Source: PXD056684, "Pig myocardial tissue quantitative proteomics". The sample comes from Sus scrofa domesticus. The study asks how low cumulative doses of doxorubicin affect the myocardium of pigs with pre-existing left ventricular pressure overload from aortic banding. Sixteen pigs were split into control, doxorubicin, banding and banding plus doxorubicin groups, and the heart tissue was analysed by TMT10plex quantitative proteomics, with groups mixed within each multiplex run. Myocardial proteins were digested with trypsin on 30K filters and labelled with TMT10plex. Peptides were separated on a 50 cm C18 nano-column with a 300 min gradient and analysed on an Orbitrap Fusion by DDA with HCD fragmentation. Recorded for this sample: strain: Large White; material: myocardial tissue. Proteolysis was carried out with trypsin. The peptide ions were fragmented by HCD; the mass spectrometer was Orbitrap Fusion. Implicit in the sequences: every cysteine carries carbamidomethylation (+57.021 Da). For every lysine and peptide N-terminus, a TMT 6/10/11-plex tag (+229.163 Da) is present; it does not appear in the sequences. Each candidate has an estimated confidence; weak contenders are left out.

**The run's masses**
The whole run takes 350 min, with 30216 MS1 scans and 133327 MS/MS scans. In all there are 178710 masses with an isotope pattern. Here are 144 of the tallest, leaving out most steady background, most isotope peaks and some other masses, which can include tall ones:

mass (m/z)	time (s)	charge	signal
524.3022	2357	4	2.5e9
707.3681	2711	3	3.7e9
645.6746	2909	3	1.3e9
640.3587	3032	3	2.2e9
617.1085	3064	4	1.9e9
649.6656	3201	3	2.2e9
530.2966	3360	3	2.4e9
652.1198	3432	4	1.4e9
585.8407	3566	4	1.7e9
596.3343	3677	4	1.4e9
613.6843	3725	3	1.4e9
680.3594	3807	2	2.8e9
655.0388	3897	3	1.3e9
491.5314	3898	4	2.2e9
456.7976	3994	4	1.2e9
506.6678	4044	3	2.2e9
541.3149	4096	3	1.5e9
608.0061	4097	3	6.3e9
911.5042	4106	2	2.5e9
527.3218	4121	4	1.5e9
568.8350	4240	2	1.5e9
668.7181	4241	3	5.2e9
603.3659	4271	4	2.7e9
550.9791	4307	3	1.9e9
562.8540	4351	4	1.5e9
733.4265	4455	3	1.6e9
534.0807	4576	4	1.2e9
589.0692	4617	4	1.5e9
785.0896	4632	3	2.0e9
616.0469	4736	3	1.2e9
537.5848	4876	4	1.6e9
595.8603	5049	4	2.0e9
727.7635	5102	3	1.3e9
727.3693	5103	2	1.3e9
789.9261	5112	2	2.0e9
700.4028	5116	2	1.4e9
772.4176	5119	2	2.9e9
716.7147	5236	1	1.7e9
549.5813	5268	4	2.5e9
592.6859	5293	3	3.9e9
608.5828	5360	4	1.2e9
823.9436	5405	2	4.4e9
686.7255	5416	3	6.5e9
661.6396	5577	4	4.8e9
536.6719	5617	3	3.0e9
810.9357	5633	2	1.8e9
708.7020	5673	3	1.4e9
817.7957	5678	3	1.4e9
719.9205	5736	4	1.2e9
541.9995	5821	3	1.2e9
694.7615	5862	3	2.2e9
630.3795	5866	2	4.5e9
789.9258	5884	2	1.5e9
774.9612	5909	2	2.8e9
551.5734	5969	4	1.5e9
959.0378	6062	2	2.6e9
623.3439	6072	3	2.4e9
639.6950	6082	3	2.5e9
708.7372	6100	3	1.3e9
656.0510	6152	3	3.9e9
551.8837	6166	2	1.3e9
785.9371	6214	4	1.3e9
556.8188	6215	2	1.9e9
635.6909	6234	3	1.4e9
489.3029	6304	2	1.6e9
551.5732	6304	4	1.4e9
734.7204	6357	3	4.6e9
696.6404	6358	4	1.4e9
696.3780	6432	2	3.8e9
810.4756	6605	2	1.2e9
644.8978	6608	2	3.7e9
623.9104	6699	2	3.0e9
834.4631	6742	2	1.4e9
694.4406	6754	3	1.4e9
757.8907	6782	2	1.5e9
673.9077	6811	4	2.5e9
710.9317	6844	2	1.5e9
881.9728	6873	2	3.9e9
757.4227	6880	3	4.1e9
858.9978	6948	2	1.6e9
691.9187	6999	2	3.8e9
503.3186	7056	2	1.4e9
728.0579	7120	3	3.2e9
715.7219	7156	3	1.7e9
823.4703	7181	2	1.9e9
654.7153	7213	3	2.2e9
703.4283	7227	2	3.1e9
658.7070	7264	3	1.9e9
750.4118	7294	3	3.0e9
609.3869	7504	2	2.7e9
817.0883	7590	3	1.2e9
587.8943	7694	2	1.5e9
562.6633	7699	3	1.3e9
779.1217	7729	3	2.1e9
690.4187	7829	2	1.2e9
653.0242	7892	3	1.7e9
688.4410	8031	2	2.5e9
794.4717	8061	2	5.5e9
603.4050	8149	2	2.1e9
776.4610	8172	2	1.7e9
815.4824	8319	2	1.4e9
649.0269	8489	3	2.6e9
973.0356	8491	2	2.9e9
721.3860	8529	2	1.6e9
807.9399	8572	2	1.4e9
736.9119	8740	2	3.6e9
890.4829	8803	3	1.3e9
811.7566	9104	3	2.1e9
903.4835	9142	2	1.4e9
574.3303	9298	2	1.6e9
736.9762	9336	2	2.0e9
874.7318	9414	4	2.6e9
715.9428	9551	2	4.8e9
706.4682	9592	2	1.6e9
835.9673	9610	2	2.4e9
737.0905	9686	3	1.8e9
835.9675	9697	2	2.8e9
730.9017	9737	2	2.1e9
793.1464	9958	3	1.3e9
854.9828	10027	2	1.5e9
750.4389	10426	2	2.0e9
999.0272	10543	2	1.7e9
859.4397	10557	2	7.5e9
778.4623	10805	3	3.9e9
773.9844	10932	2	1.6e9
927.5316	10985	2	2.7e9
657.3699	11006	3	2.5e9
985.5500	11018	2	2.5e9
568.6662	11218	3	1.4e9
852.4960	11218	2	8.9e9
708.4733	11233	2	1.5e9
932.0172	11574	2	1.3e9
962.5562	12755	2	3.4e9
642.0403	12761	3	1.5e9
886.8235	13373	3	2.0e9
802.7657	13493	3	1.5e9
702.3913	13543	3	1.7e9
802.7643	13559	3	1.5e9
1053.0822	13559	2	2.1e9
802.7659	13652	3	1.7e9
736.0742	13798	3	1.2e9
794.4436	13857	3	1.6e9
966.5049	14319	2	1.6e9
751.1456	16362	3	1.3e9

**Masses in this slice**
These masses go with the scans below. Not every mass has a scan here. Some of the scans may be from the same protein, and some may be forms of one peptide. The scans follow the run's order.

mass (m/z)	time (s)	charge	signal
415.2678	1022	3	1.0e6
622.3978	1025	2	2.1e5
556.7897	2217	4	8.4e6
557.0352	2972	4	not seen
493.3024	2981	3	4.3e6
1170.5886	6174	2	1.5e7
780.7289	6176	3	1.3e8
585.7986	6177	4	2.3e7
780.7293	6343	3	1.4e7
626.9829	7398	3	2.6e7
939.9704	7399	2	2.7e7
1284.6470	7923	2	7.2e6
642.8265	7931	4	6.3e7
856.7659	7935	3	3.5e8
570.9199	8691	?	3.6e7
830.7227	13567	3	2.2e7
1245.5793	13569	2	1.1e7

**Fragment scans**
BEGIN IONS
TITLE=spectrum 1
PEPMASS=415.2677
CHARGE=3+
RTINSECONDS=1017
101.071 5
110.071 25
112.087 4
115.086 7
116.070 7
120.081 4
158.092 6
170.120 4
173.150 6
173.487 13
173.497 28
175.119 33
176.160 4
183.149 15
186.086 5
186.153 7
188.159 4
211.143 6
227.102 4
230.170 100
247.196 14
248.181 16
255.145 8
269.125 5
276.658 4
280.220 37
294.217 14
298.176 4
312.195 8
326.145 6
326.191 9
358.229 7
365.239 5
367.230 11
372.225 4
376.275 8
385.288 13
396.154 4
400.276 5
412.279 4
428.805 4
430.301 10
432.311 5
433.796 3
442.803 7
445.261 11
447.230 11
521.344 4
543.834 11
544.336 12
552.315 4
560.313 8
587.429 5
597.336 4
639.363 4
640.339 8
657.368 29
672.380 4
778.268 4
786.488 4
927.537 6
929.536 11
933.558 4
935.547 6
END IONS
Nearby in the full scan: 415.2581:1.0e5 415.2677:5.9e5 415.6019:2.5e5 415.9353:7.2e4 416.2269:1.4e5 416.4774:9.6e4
Fragment assignments: 175.119 -> y1+; 447.230 -> y4+; 560.313 -> y5+; 657.368 -> y6+; 587.429 -> b1+; 294.217 -> b1++; 442.803 -> b4++; 158.092 -> y1-NH3+; 639.363 -> y6-H2O+; 640.339 -> y6-NH3+; 433.796 -> b4-H2O++; 101.071 -> imm. Q; 112.087 -> imm. R-NH3; 230.170 -> intact tag
Assignment: KPLSGQR
Assignment confidence: near certain
Close rivals: none

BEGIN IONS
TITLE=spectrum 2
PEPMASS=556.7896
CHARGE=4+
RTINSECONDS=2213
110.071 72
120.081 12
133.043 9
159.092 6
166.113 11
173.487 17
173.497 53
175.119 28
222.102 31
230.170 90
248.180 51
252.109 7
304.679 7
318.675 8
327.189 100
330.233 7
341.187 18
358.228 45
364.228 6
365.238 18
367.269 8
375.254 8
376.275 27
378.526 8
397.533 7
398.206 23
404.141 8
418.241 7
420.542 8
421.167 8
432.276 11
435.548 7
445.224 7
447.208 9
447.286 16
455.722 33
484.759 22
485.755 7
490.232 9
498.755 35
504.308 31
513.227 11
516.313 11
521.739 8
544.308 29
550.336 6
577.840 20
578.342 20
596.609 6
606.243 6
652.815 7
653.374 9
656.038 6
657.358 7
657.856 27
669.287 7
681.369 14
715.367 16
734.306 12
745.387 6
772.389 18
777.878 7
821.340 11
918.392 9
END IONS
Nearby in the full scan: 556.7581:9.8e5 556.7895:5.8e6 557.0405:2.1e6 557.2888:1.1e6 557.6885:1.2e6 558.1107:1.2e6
Fragment assignments: 376.275 -> y1+; 367.269 -> y2++; 447.286 -> y3++; 504.308 -> y4++; 577.840 -> y5++; 657.856 -> y6++; 715.367 -> y7++; 772.389 -> y8++; 358.228 -> b1+; 544.308 -> b2+; 681.369 -> b3+; 341.187 -> b3++; 398.206 -> b4++; 455.722 -> b5++; 447.208 -> b5-NH3++; 330.233 -> a1+; 516.313 -> a2+; 653.374 -> a3+; 110.071 -> imm. H; 120.081 -> imm. F; 133.043 -> imm. C(cam); 159.092 -> imm. W; 230.170 -> intact tag; 578.342 -> y5++ 13C
Assignment: QWHNDCFNCKK
Assignment confidence: near certain
Close rivals: none

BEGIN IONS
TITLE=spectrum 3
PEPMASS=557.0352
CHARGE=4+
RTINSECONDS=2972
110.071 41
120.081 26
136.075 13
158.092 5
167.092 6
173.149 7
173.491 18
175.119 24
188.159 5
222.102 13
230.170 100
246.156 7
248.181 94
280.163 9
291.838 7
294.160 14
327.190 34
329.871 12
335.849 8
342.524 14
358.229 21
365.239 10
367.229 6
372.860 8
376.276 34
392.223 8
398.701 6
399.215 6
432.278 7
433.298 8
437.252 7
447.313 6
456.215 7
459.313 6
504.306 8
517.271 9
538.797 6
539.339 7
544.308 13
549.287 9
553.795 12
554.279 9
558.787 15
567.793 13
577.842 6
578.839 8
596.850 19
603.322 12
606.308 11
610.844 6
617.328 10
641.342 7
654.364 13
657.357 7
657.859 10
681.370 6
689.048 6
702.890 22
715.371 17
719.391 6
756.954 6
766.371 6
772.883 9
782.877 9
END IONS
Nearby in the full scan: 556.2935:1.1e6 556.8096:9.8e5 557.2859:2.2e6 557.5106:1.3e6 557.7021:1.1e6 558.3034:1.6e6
Compared with scan 2, this peptide measures about 0.98 Da heavier. Shared peaks include scan 2's b1+, b2+, b3+, y1+, y4++, y5++, y6++ and y7++. Moved by the same mass, divided by the ion's charge: that scan's b4++ to 398.701, b5++ to 456.215, y8++ to 772.883.
Fragment assignments: 376.276 -> y1+; 504.306 -> y4++; 577.842 -> y5++; 657.859 -> y6++; 715.371 -> y7++; 772.883 -> y8++; 358.229 -> b1+; 544.308 -> b2+; 681.370 -> b3+; 398.701 -> b4++; 456.215 -> b5++; 110.071 -> imm. H; 120.081 -> imm. F; 230.170 -> intact tag
Assignment: QWHN[Deamidated]DCFNCKK
Assignment confidence: near certain
Close rivals: none

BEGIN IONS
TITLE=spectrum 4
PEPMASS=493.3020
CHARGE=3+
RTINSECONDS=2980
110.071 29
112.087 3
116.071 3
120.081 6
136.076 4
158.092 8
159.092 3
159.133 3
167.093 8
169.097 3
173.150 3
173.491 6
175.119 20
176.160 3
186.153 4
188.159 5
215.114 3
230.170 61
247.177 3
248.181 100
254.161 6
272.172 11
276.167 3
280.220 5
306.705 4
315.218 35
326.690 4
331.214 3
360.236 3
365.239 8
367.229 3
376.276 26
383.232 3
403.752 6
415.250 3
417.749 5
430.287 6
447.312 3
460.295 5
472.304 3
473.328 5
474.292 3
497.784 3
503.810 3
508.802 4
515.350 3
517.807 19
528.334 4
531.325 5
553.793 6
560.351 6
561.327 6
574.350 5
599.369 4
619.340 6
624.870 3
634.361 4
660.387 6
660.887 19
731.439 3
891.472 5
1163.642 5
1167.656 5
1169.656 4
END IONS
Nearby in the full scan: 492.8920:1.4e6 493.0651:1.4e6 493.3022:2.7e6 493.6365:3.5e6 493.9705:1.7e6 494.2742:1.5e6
Fragment assignments: 175.119 -> y1+; 531.325 -> y5+; 731.439 -> y7+; 891.472 -> y8+; 417.749 -> b3++; 474.292 -> b4++; 517.807 -> b5++; 574.350 -> b6++; 158.092 -> y1-NH3+; 215.114 -> y2-NH3+; 508.802 -> b5-H2O++; 112.087 -> imm. R-NH3; 230.170 -> intact tag
Assignment: KCSLSLVGR
Assignment confidence: very likely
Close rivals: none

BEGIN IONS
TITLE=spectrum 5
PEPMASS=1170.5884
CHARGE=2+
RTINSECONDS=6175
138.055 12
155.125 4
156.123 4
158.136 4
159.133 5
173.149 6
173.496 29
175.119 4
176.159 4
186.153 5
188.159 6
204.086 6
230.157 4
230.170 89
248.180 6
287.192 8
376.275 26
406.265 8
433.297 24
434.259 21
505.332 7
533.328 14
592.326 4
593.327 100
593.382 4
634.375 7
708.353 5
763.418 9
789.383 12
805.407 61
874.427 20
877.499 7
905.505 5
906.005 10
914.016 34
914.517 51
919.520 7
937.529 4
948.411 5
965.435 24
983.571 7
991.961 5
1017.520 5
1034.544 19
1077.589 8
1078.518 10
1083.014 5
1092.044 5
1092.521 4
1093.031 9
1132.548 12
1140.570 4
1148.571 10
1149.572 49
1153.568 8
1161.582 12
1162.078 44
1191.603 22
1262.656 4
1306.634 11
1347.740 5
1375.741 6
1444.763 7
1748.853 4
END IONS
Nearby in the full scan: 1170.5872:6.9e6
Fragment assignments: 376.275 -> y1+; 433.297 -> y2+; 593.327 -> y3+; 708.353 -> y4+; 805.407 -> y5+; 965.435 -> y6+; 1078.518 -> y7+; 1191.603 -> y8+; 1306.634 -> y9+; 789.383 -> y11++; 287.192 -> b1+; 434.259 -> b2+; 533.328 -> b3+; 634.375 -> b4+; 763.418 -> b5+; 919.520 -> b6+; 1034.544 -> b7+; 1149.572 -> b8+; 1262.656 -> b9+; 1375.741 -> b10+; 874.427 -> b13++; 948.411 -> y6-NH3+; 1017.520 -> b7-NH3+; 1132.548 -> b8-NH3+; 406.265 -> a2+; 505.332 -> a3+; 1347.740 -> a10+; 1161.582 -> p-H2O++; 1162.078 -> p-NH3++; 230.170 -> intact tag
Assignment: GFVTERDDILCPDCGK
Assignment confidence: near certain
Close rivals: none

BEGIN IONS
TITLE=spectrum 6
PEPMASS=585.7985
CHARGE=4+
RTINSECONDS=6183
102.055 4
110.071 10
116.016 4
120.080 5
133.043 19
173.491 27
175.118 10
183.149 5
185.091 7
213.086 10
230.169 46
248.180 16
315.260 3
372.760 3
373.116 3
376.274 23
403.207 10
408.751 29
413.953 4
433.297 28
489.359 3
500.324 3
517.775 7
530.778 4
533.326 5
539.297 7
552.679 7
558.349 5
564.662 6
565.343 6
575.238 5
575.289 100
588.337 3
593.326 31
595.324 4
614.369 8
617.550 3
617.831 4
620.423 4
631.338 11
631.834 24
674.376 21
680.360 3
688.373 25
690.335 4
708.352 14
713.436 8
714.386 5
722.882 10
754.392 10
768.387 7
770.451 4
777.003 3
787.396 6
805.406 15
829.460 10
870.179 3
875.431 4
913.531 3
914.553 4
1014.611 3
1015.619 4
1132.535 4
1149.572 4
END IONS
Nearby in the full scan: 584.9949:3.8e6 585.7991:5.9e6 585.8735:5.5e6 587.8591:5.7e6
The same neutral mass as scan 5, at another charge and at about the same time. Recurring here: that scan's b3+, b8+, y1+, y2+, y3+, y4+ and y5+.
Fragment assignments: 376.274 -> y1+; 433.297 -> y2+; 593.326 -> y3+; 708.352 -> y4+; 805.406 -> y5+; 403.207 -> y5++; 533.326 -> b3+; 517.775 -> b7++; 1149.572 -> b8+; 575.289 -> b8++; 631.834 -> b9++; 688.373 -> b10++; 768.387 -> b11++; 787.396 -> y5-H2O+; 1132.535 -> b8-NH3+; 185.091 -> int PD-CO; 213.086 -> int PD; 373.116 -> int CPD; 102.055 -> imm. E; 120.080 -> imm. F; 133.043 -> imm. C(cam); 230.169 -> intact tag
Assignment: GFVTERDDILCPDCGK
Assignment confidence: near certain
Close rivals: none

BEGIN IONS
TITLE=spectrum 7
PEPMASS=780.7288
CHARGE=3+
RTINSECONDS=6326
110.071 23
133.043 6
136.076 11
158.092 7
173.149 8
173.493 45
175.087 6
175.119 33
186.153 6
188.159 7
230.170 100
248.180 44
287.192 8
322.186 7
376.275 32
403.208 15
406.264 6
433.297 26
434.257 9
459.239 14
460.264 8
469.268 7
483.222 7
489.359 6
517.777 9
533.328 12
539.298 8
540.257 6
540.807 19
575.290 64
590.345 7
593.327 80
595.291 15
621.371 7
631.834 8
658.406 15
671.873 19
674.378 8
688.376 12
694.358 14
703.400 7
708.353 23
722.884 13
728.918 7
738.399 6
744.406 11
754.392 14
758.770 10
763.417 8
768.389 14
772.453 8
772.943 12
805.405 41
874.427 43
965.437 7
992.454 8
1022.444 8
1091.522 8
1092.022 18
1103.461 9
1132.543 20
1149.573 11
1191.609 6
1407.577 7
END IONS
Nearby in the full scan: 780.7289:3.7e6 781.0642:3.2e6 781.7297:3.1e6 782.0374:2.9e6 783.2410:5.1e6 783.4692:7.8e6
The same neutral mass as scan 6, in a different charge state, but 2 min later. Recurring here: scan 6's b10++, b11++, y1+, y2+, y3+, y4+, y5+ and y5++.
Fragment assignments: 376.275 -> y1+; 433.297 -> y2+; 593.327 -> y3+; 708.353 -> y4+; 805.405 -> y5+; 403.208 -> y5++; 965.437 -> y6+; 483.222 -> y6++; 1191.609 -> y8+; 287.192 -> b1+; 434.257 -> b2+; 533.328 -> b3+; 763.417 -> b5+; 460.264 -> b6++; 517.777 -> b7++; 1149.573 -> b8+; 575.290 -> b8++; 631.834 -> b9++; 688.376 -> b10++; 768.389 -> b11++; 874.427 -> b13++; 1132.543 -> b8-NH3+; 406.264 -> a2+; 133.043 -> imm. C(cam); 230.170 -> intact tag
Assignment: GFVTERDDILCPDCGK
Assignment confidence: near certain
Close rivals: none

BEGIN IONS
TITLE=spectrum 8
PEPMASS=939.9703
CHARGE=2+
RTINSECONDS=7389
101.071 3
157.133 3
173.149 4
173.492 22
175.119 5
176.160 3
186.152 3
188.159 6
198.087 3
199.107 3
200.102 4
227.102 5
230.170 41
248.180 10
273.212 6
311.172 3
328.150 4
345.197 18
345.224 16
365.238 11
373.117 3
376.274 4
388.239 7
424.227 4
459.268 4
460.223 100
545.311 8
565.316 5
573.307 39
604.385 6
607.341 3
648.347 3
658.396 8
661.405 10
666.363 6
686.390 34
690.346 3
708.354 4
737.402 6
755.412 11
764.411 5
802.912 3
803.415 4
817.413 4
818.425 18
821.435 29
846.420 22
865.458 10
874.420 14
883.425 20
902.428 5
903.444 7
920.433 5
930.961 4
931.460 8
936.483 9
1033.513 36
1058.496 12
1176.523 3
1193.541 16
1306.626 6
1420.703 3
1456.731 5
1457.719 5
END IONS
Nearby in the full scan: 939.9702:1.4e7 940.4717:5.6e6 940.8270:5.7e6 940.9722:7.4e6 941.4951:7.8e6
Fragment assignments: 604.385 -> y3+; 661.405 -> y4+; 821.435 -> y5+; 1033.513 -> y7+; 1193.541 -> y8+; 1306.626 -> y9+; 345.197 -> b1+; 460.223 -> b2+; 573.307 -> b3+; 686.390 -> b4+; 846.420 -> b5+; 1058.496 -> b7+; 874.420 -> b11++; 1176.523 -> y8-NH3+; 545.311 -> a3+; 658.396 -> a4+; 818.425 -> a5+; 930.961 -> p-H2O++; 931.460 -> p-NH3++; 373.117 -> int CPD; 690.346 -> int DCGK; 230.170 -> intact tag
Assignment: DDILCPDCGKDI
Assignment confidence: near certain
Close rivals: none

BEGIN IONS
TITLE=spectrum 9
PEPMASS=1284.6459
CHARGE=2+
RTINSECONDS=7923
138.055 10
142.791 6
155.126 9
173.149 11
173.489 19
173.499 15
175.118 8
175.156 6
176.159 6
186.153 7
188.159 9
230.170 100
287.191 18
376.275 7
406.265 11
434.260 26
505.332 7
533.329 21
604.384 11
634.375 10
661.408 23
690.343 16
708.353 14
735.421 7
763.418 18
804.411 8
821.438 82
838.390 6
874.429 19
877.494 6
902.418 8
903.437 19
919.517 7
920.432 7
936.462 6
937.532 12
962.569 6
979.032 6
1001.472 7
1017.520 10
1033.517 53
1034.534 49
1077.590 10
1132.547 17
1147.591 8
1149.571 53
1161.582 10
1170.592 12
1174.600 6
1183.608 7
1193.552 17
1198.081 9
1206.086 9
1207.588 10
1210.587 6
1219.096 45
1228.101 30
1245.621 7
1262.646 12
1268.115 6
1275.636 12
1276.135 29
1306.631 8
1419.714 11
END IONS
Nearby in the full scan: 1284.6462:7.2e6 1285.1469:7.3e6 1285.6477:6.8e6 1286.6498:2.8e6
Relative to scan 6, this peptide measures about 228.11 Da heavier. Shared peaks include that scan's b3+ and b8+. Shifted by that mass: that scan's y1+ to 604.384 (y3+ here), y2+ to 661.408 (y4+ here), y3+ to 821.438 (y5+ here), y4+ to 936.462 (y6+ here), y5+ to 1033.517 (y7+ here).
Fragment assignments: 604.384 -> y3+; 661.408 -> y4+; 821.438 -> y5+; 936.462 -> y6+; 1033.517 -> y7+; 1193.552 -> y8+; 1306.631 -> y9+; 1419.714 -> y10+; 903.437 -> y13++; 287.191 -> b1+; 434.260 -> b2+; 533.329 -> b3+; 634.375 -> b4+; 763.418 -> b5+; 919.517 -> b6+; 1149.571 -> b8+; 1262.646 -> b9+; 874.429 -> b13++; 1161.582 -> b16++; 1219.096 -> b17++; 804.411 -> y5-NH3+; 1017.520 -> b7-NH3+; 1132.547 -> b8-NH3+; 1245.621 -> b9-NH3+; 1210.587 -> b17-NH3++; 406.265 -> a2+; 505.332 -> a3+; 735.421 -> a5+; 1275.636 -> p-H2O++; 1276.135 -> p-NH3++; 690.343 -> int DCGK; 902.418 -> int PDCGKD; 230.170 -> intact tag
Assignment: GFVTERDDILCPDCGKDI
Assignment confidence: near certain
Close rivals: none

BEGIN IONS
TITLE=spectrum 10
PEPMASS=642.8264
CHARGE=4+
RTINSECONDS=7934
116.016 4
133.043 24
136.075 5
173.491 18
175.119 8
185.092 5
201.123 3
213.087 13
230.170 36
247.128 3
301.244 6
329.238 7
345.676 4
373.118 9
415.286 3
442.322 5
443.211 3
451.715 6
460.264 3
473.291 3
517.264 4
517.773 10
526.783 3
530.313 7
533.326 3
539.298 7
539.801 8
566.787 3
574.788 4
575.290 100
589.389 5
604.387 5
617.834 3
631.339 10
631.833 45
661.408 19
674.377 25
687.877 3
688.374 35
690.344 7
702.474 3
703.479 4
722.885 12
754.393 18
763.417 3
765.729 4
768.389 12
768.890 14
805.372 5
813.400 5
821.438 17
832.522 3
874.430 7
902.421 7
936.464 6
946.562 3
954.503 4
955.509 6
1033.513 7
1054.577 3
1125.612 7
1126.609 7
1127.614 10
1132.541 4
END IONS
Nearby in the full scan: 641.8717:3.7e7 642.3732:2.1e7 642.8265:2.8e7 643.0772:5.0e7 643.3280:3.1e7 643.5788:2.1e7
Same neutral mass as scan 9, at another charge and at about the same time. Recurring here: that scan's b3+, b5+, b13++, y3+, y4+, y5+, y6+ and y7+.
Fragment assignments: 247.128 -> y2+; 604.387 -> y3+; 661.408 -> y4+; 821.438 -> y5+; 936.464 -> y6+; 1033.513 -> y7+; 517.264 -> y7++; 533.326 -> b3+; 763.417 -> b5+; 460.264 -> b6++; 517.773 -> b7++; 575.290 -> b8++; 631.833 -> b9++; 688.374 -> b10++; 768.389 -> b11++; 874.430 -> b13++; 1132.541 -> b8-NH3+; 185.092 -> int PD-CO; 201.123 -> int VT; 213.087 -> int PD; 373.118 -> int CPD; 415.286 -> int GK; 473.291 -> int KD; 530.313 -> int GKD; 690.344 -> int DCGK; 902.421 -> int PDCGKD; 133.043 -> imm. C(cam); 230.170 -> intact tag; 768.890 -> b11++ 13C
Assignment: GFVTERDDILCPDCGKDI
Assignment confidence: near certain
Close rivals: none

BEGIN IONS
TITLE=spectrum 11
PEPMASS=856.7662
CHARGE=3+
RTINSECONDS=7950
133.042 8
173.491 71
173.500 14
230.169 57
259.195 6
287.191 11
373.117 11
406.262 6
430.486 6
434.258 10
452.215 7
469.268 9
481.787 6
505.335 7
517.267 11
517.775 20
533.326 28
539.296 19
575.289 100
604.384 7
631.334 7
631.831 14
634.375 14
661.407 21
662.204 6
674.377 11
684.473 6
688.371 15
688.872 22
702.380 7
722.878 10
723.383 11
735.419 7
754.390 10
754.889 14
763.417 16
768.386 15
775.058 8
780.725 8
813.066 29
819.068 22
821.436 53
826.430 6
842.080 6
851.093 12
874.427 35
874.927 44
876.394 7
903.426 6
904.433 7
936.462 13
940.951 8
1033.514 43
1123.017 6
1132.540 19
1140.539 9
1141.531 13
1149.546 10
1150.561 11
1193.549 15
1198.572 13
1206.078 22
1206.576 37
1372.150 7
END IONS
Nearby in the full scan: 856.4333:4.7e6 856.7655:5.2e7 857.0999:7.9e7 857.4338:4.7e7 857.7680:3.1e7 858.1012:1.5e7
Same neutral mass as scan 10, at another charge and at about the same time. Recurring here: scan 10's b11++, b13++, y3+, y4+, y5+, y6+, y7+ and y7++.
Fragment assignments: 604.384 -> y3+; 661.407 -> y4+; 821.436 -> y5+; 936.462 -> y6+; 1033.514 -> y7+; 517.267 -> y7++; 1193.549 -> y8+; 287.191 -> b1+; 434.258 -> b2+; 533.326 -> b3+; 634.375 -> b4+; 763.417 -> b5+; 517.775 -> b7++; 575.289 -> b8++; 631.831 -> b9++; 688.371 -> b10++; 768.386 -> b11++; 874.427 -> b13++; 1132.540 -> b8-NH3+; 259.195 -> a1+; 406.262 -> a2+; 505.335 -> a3+; 735.419 -> a5+; 851.093 -> p-NH3+++; 373.117 -> int CPD; 133.042 -> imm. C(cam); 230.169 -> intact tag; 688.872 -> b10++ 13C; 874.927 -> b13++ 13C
Assignment: GFVTERDDILCPDCGKDI
Assignment confidence: near certain
Close rivals: none

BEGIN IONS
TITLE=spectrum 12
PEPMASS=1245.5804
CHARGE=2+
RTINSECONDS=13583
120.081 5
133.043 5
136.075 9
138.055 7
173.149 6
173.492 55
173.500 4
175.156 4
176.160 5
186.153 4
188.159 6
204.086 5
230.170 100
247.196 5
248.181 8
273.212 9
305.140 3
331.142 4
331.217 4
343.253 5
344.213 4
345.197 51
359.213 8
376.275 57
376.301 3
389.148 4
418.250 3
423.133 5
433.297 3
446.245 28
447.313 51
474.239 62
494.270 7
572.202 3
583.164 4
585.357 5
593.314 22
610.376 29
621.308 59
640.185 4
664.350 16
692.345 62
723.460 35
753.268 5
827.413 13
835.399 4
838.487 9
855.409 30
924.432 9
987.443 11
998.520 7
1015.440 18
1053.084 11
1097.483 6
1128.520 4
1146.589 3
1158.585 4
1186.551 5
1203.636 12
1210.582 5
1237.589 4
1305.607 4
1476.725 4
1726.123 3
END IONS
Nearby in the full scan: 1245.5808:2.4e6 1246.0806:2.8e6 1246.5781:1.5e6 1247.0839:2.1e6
Fragment assignments: 376.275 -> y1+; 447.313 -> y2+; 610.376 -> y3+; 723.460 -> y4+; 838.487 -> y5+; 998.520 -> y6+; 1305.607 -> y8+; 345.197 -> b1+; 474.239 -> b2+; 621.308 -> b3+; 692.345 -> b4+; 855.409 -> b5+; 1015.440 -> b6+; 1128.520 -> b7+; 446.245 -> a2+; 593.314 -> a3+; 664.350 -> a4+; 827.413 -> a5+; 987.443 -> a6+; 331.142 -> int CLG; 389.148 -> int CDL; 423.133 -> int FCD; 583.164 -> int CFCD; 120.081 -> imm. F; 133.043 -> imm. C(cam); 136.075 -> imm. Y; 230.170 -> intact tag
Assignment: DEFAYCLGCFCDLYAK
Assignment confidence: near certain
Close rivals: none

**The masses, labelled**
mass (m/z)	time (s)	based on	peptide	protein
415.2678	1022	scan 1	KPLSGQR	Four and a half LIM domains 2 (A0A8D0RCU1)
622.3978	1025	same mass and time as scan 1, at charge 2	KPLSGQR	Four and a half LIM domains 2 (A0A8D0RCU1)
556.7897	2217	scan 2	QWHNDCFNCKK	Four and a half LIM domains 2 (A0A8D0RCU1)
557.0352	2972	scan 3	QWHN[Deamidated]DCFNCKK	Four and a half LIM domains 2 (A0A8D0RCU1)
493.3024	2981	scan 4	KCSLSLVGR	Four and a half LIM domains 2 (A0A8D0RCU1)
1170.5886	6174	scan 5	GFVTERDDILCPDCGK	Four and a half LIM domains 2 (A0A8D0RCU1)
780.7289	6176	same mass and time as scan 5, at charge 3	GFVTERDDILCPDCGK	Four and a half LIM domains 2 (A0A8D0RCU1)
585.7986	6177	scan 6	GFVTERDDILCPDCGK	Four and a half LIM domains 2 (A0A8D0RCU1)
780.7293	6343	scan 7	GFVTERDDILCPDCGK	Four and a half LIM domains 2 (A0A8D0RCU1)
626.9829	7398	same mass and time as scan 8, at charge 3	DDILCPDCGKDI	Four and a half LIM domains 2 (A0A8D0RCU1)
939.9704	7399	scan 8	DDILCPDCGKDI	Four and a half LIM domains 2 (A0A8D0RCU1)
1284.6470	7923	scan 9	GFVTERDDILCPDCGKDI	Four and a half LIM domains 2 (A0A8D0RCU1)
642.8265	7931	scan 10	GFVTERDDILCPDCGKDI	Four and a half LIM domains 2 (A0A8D0RCU1)
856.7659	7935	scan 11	GFVTERDDILCPDCGKDI	Four and a half LIM domains 2 (A0A8D0RCU1)
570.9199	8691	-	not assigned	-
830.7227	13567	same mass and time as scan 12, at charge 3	DEFAYCLGCFCDLYAK	Four and a half LIM domains 2 (A0A8D0RCU1)
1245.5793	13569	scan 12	DEFAYCLGCFCDLYAK	Four and a half LIM domains 2 (A0A8D0RCU1)

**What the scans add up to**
- Scans 1, 2, 3, 4, 5, 6, 7, 8, 9, 10, 11 and 12: 7 peptides of Four and a half LIM domains 2 (A0A8D0RCU1). These scans cover residues 247-253, 258-273 and 297-333 of its 333 residues.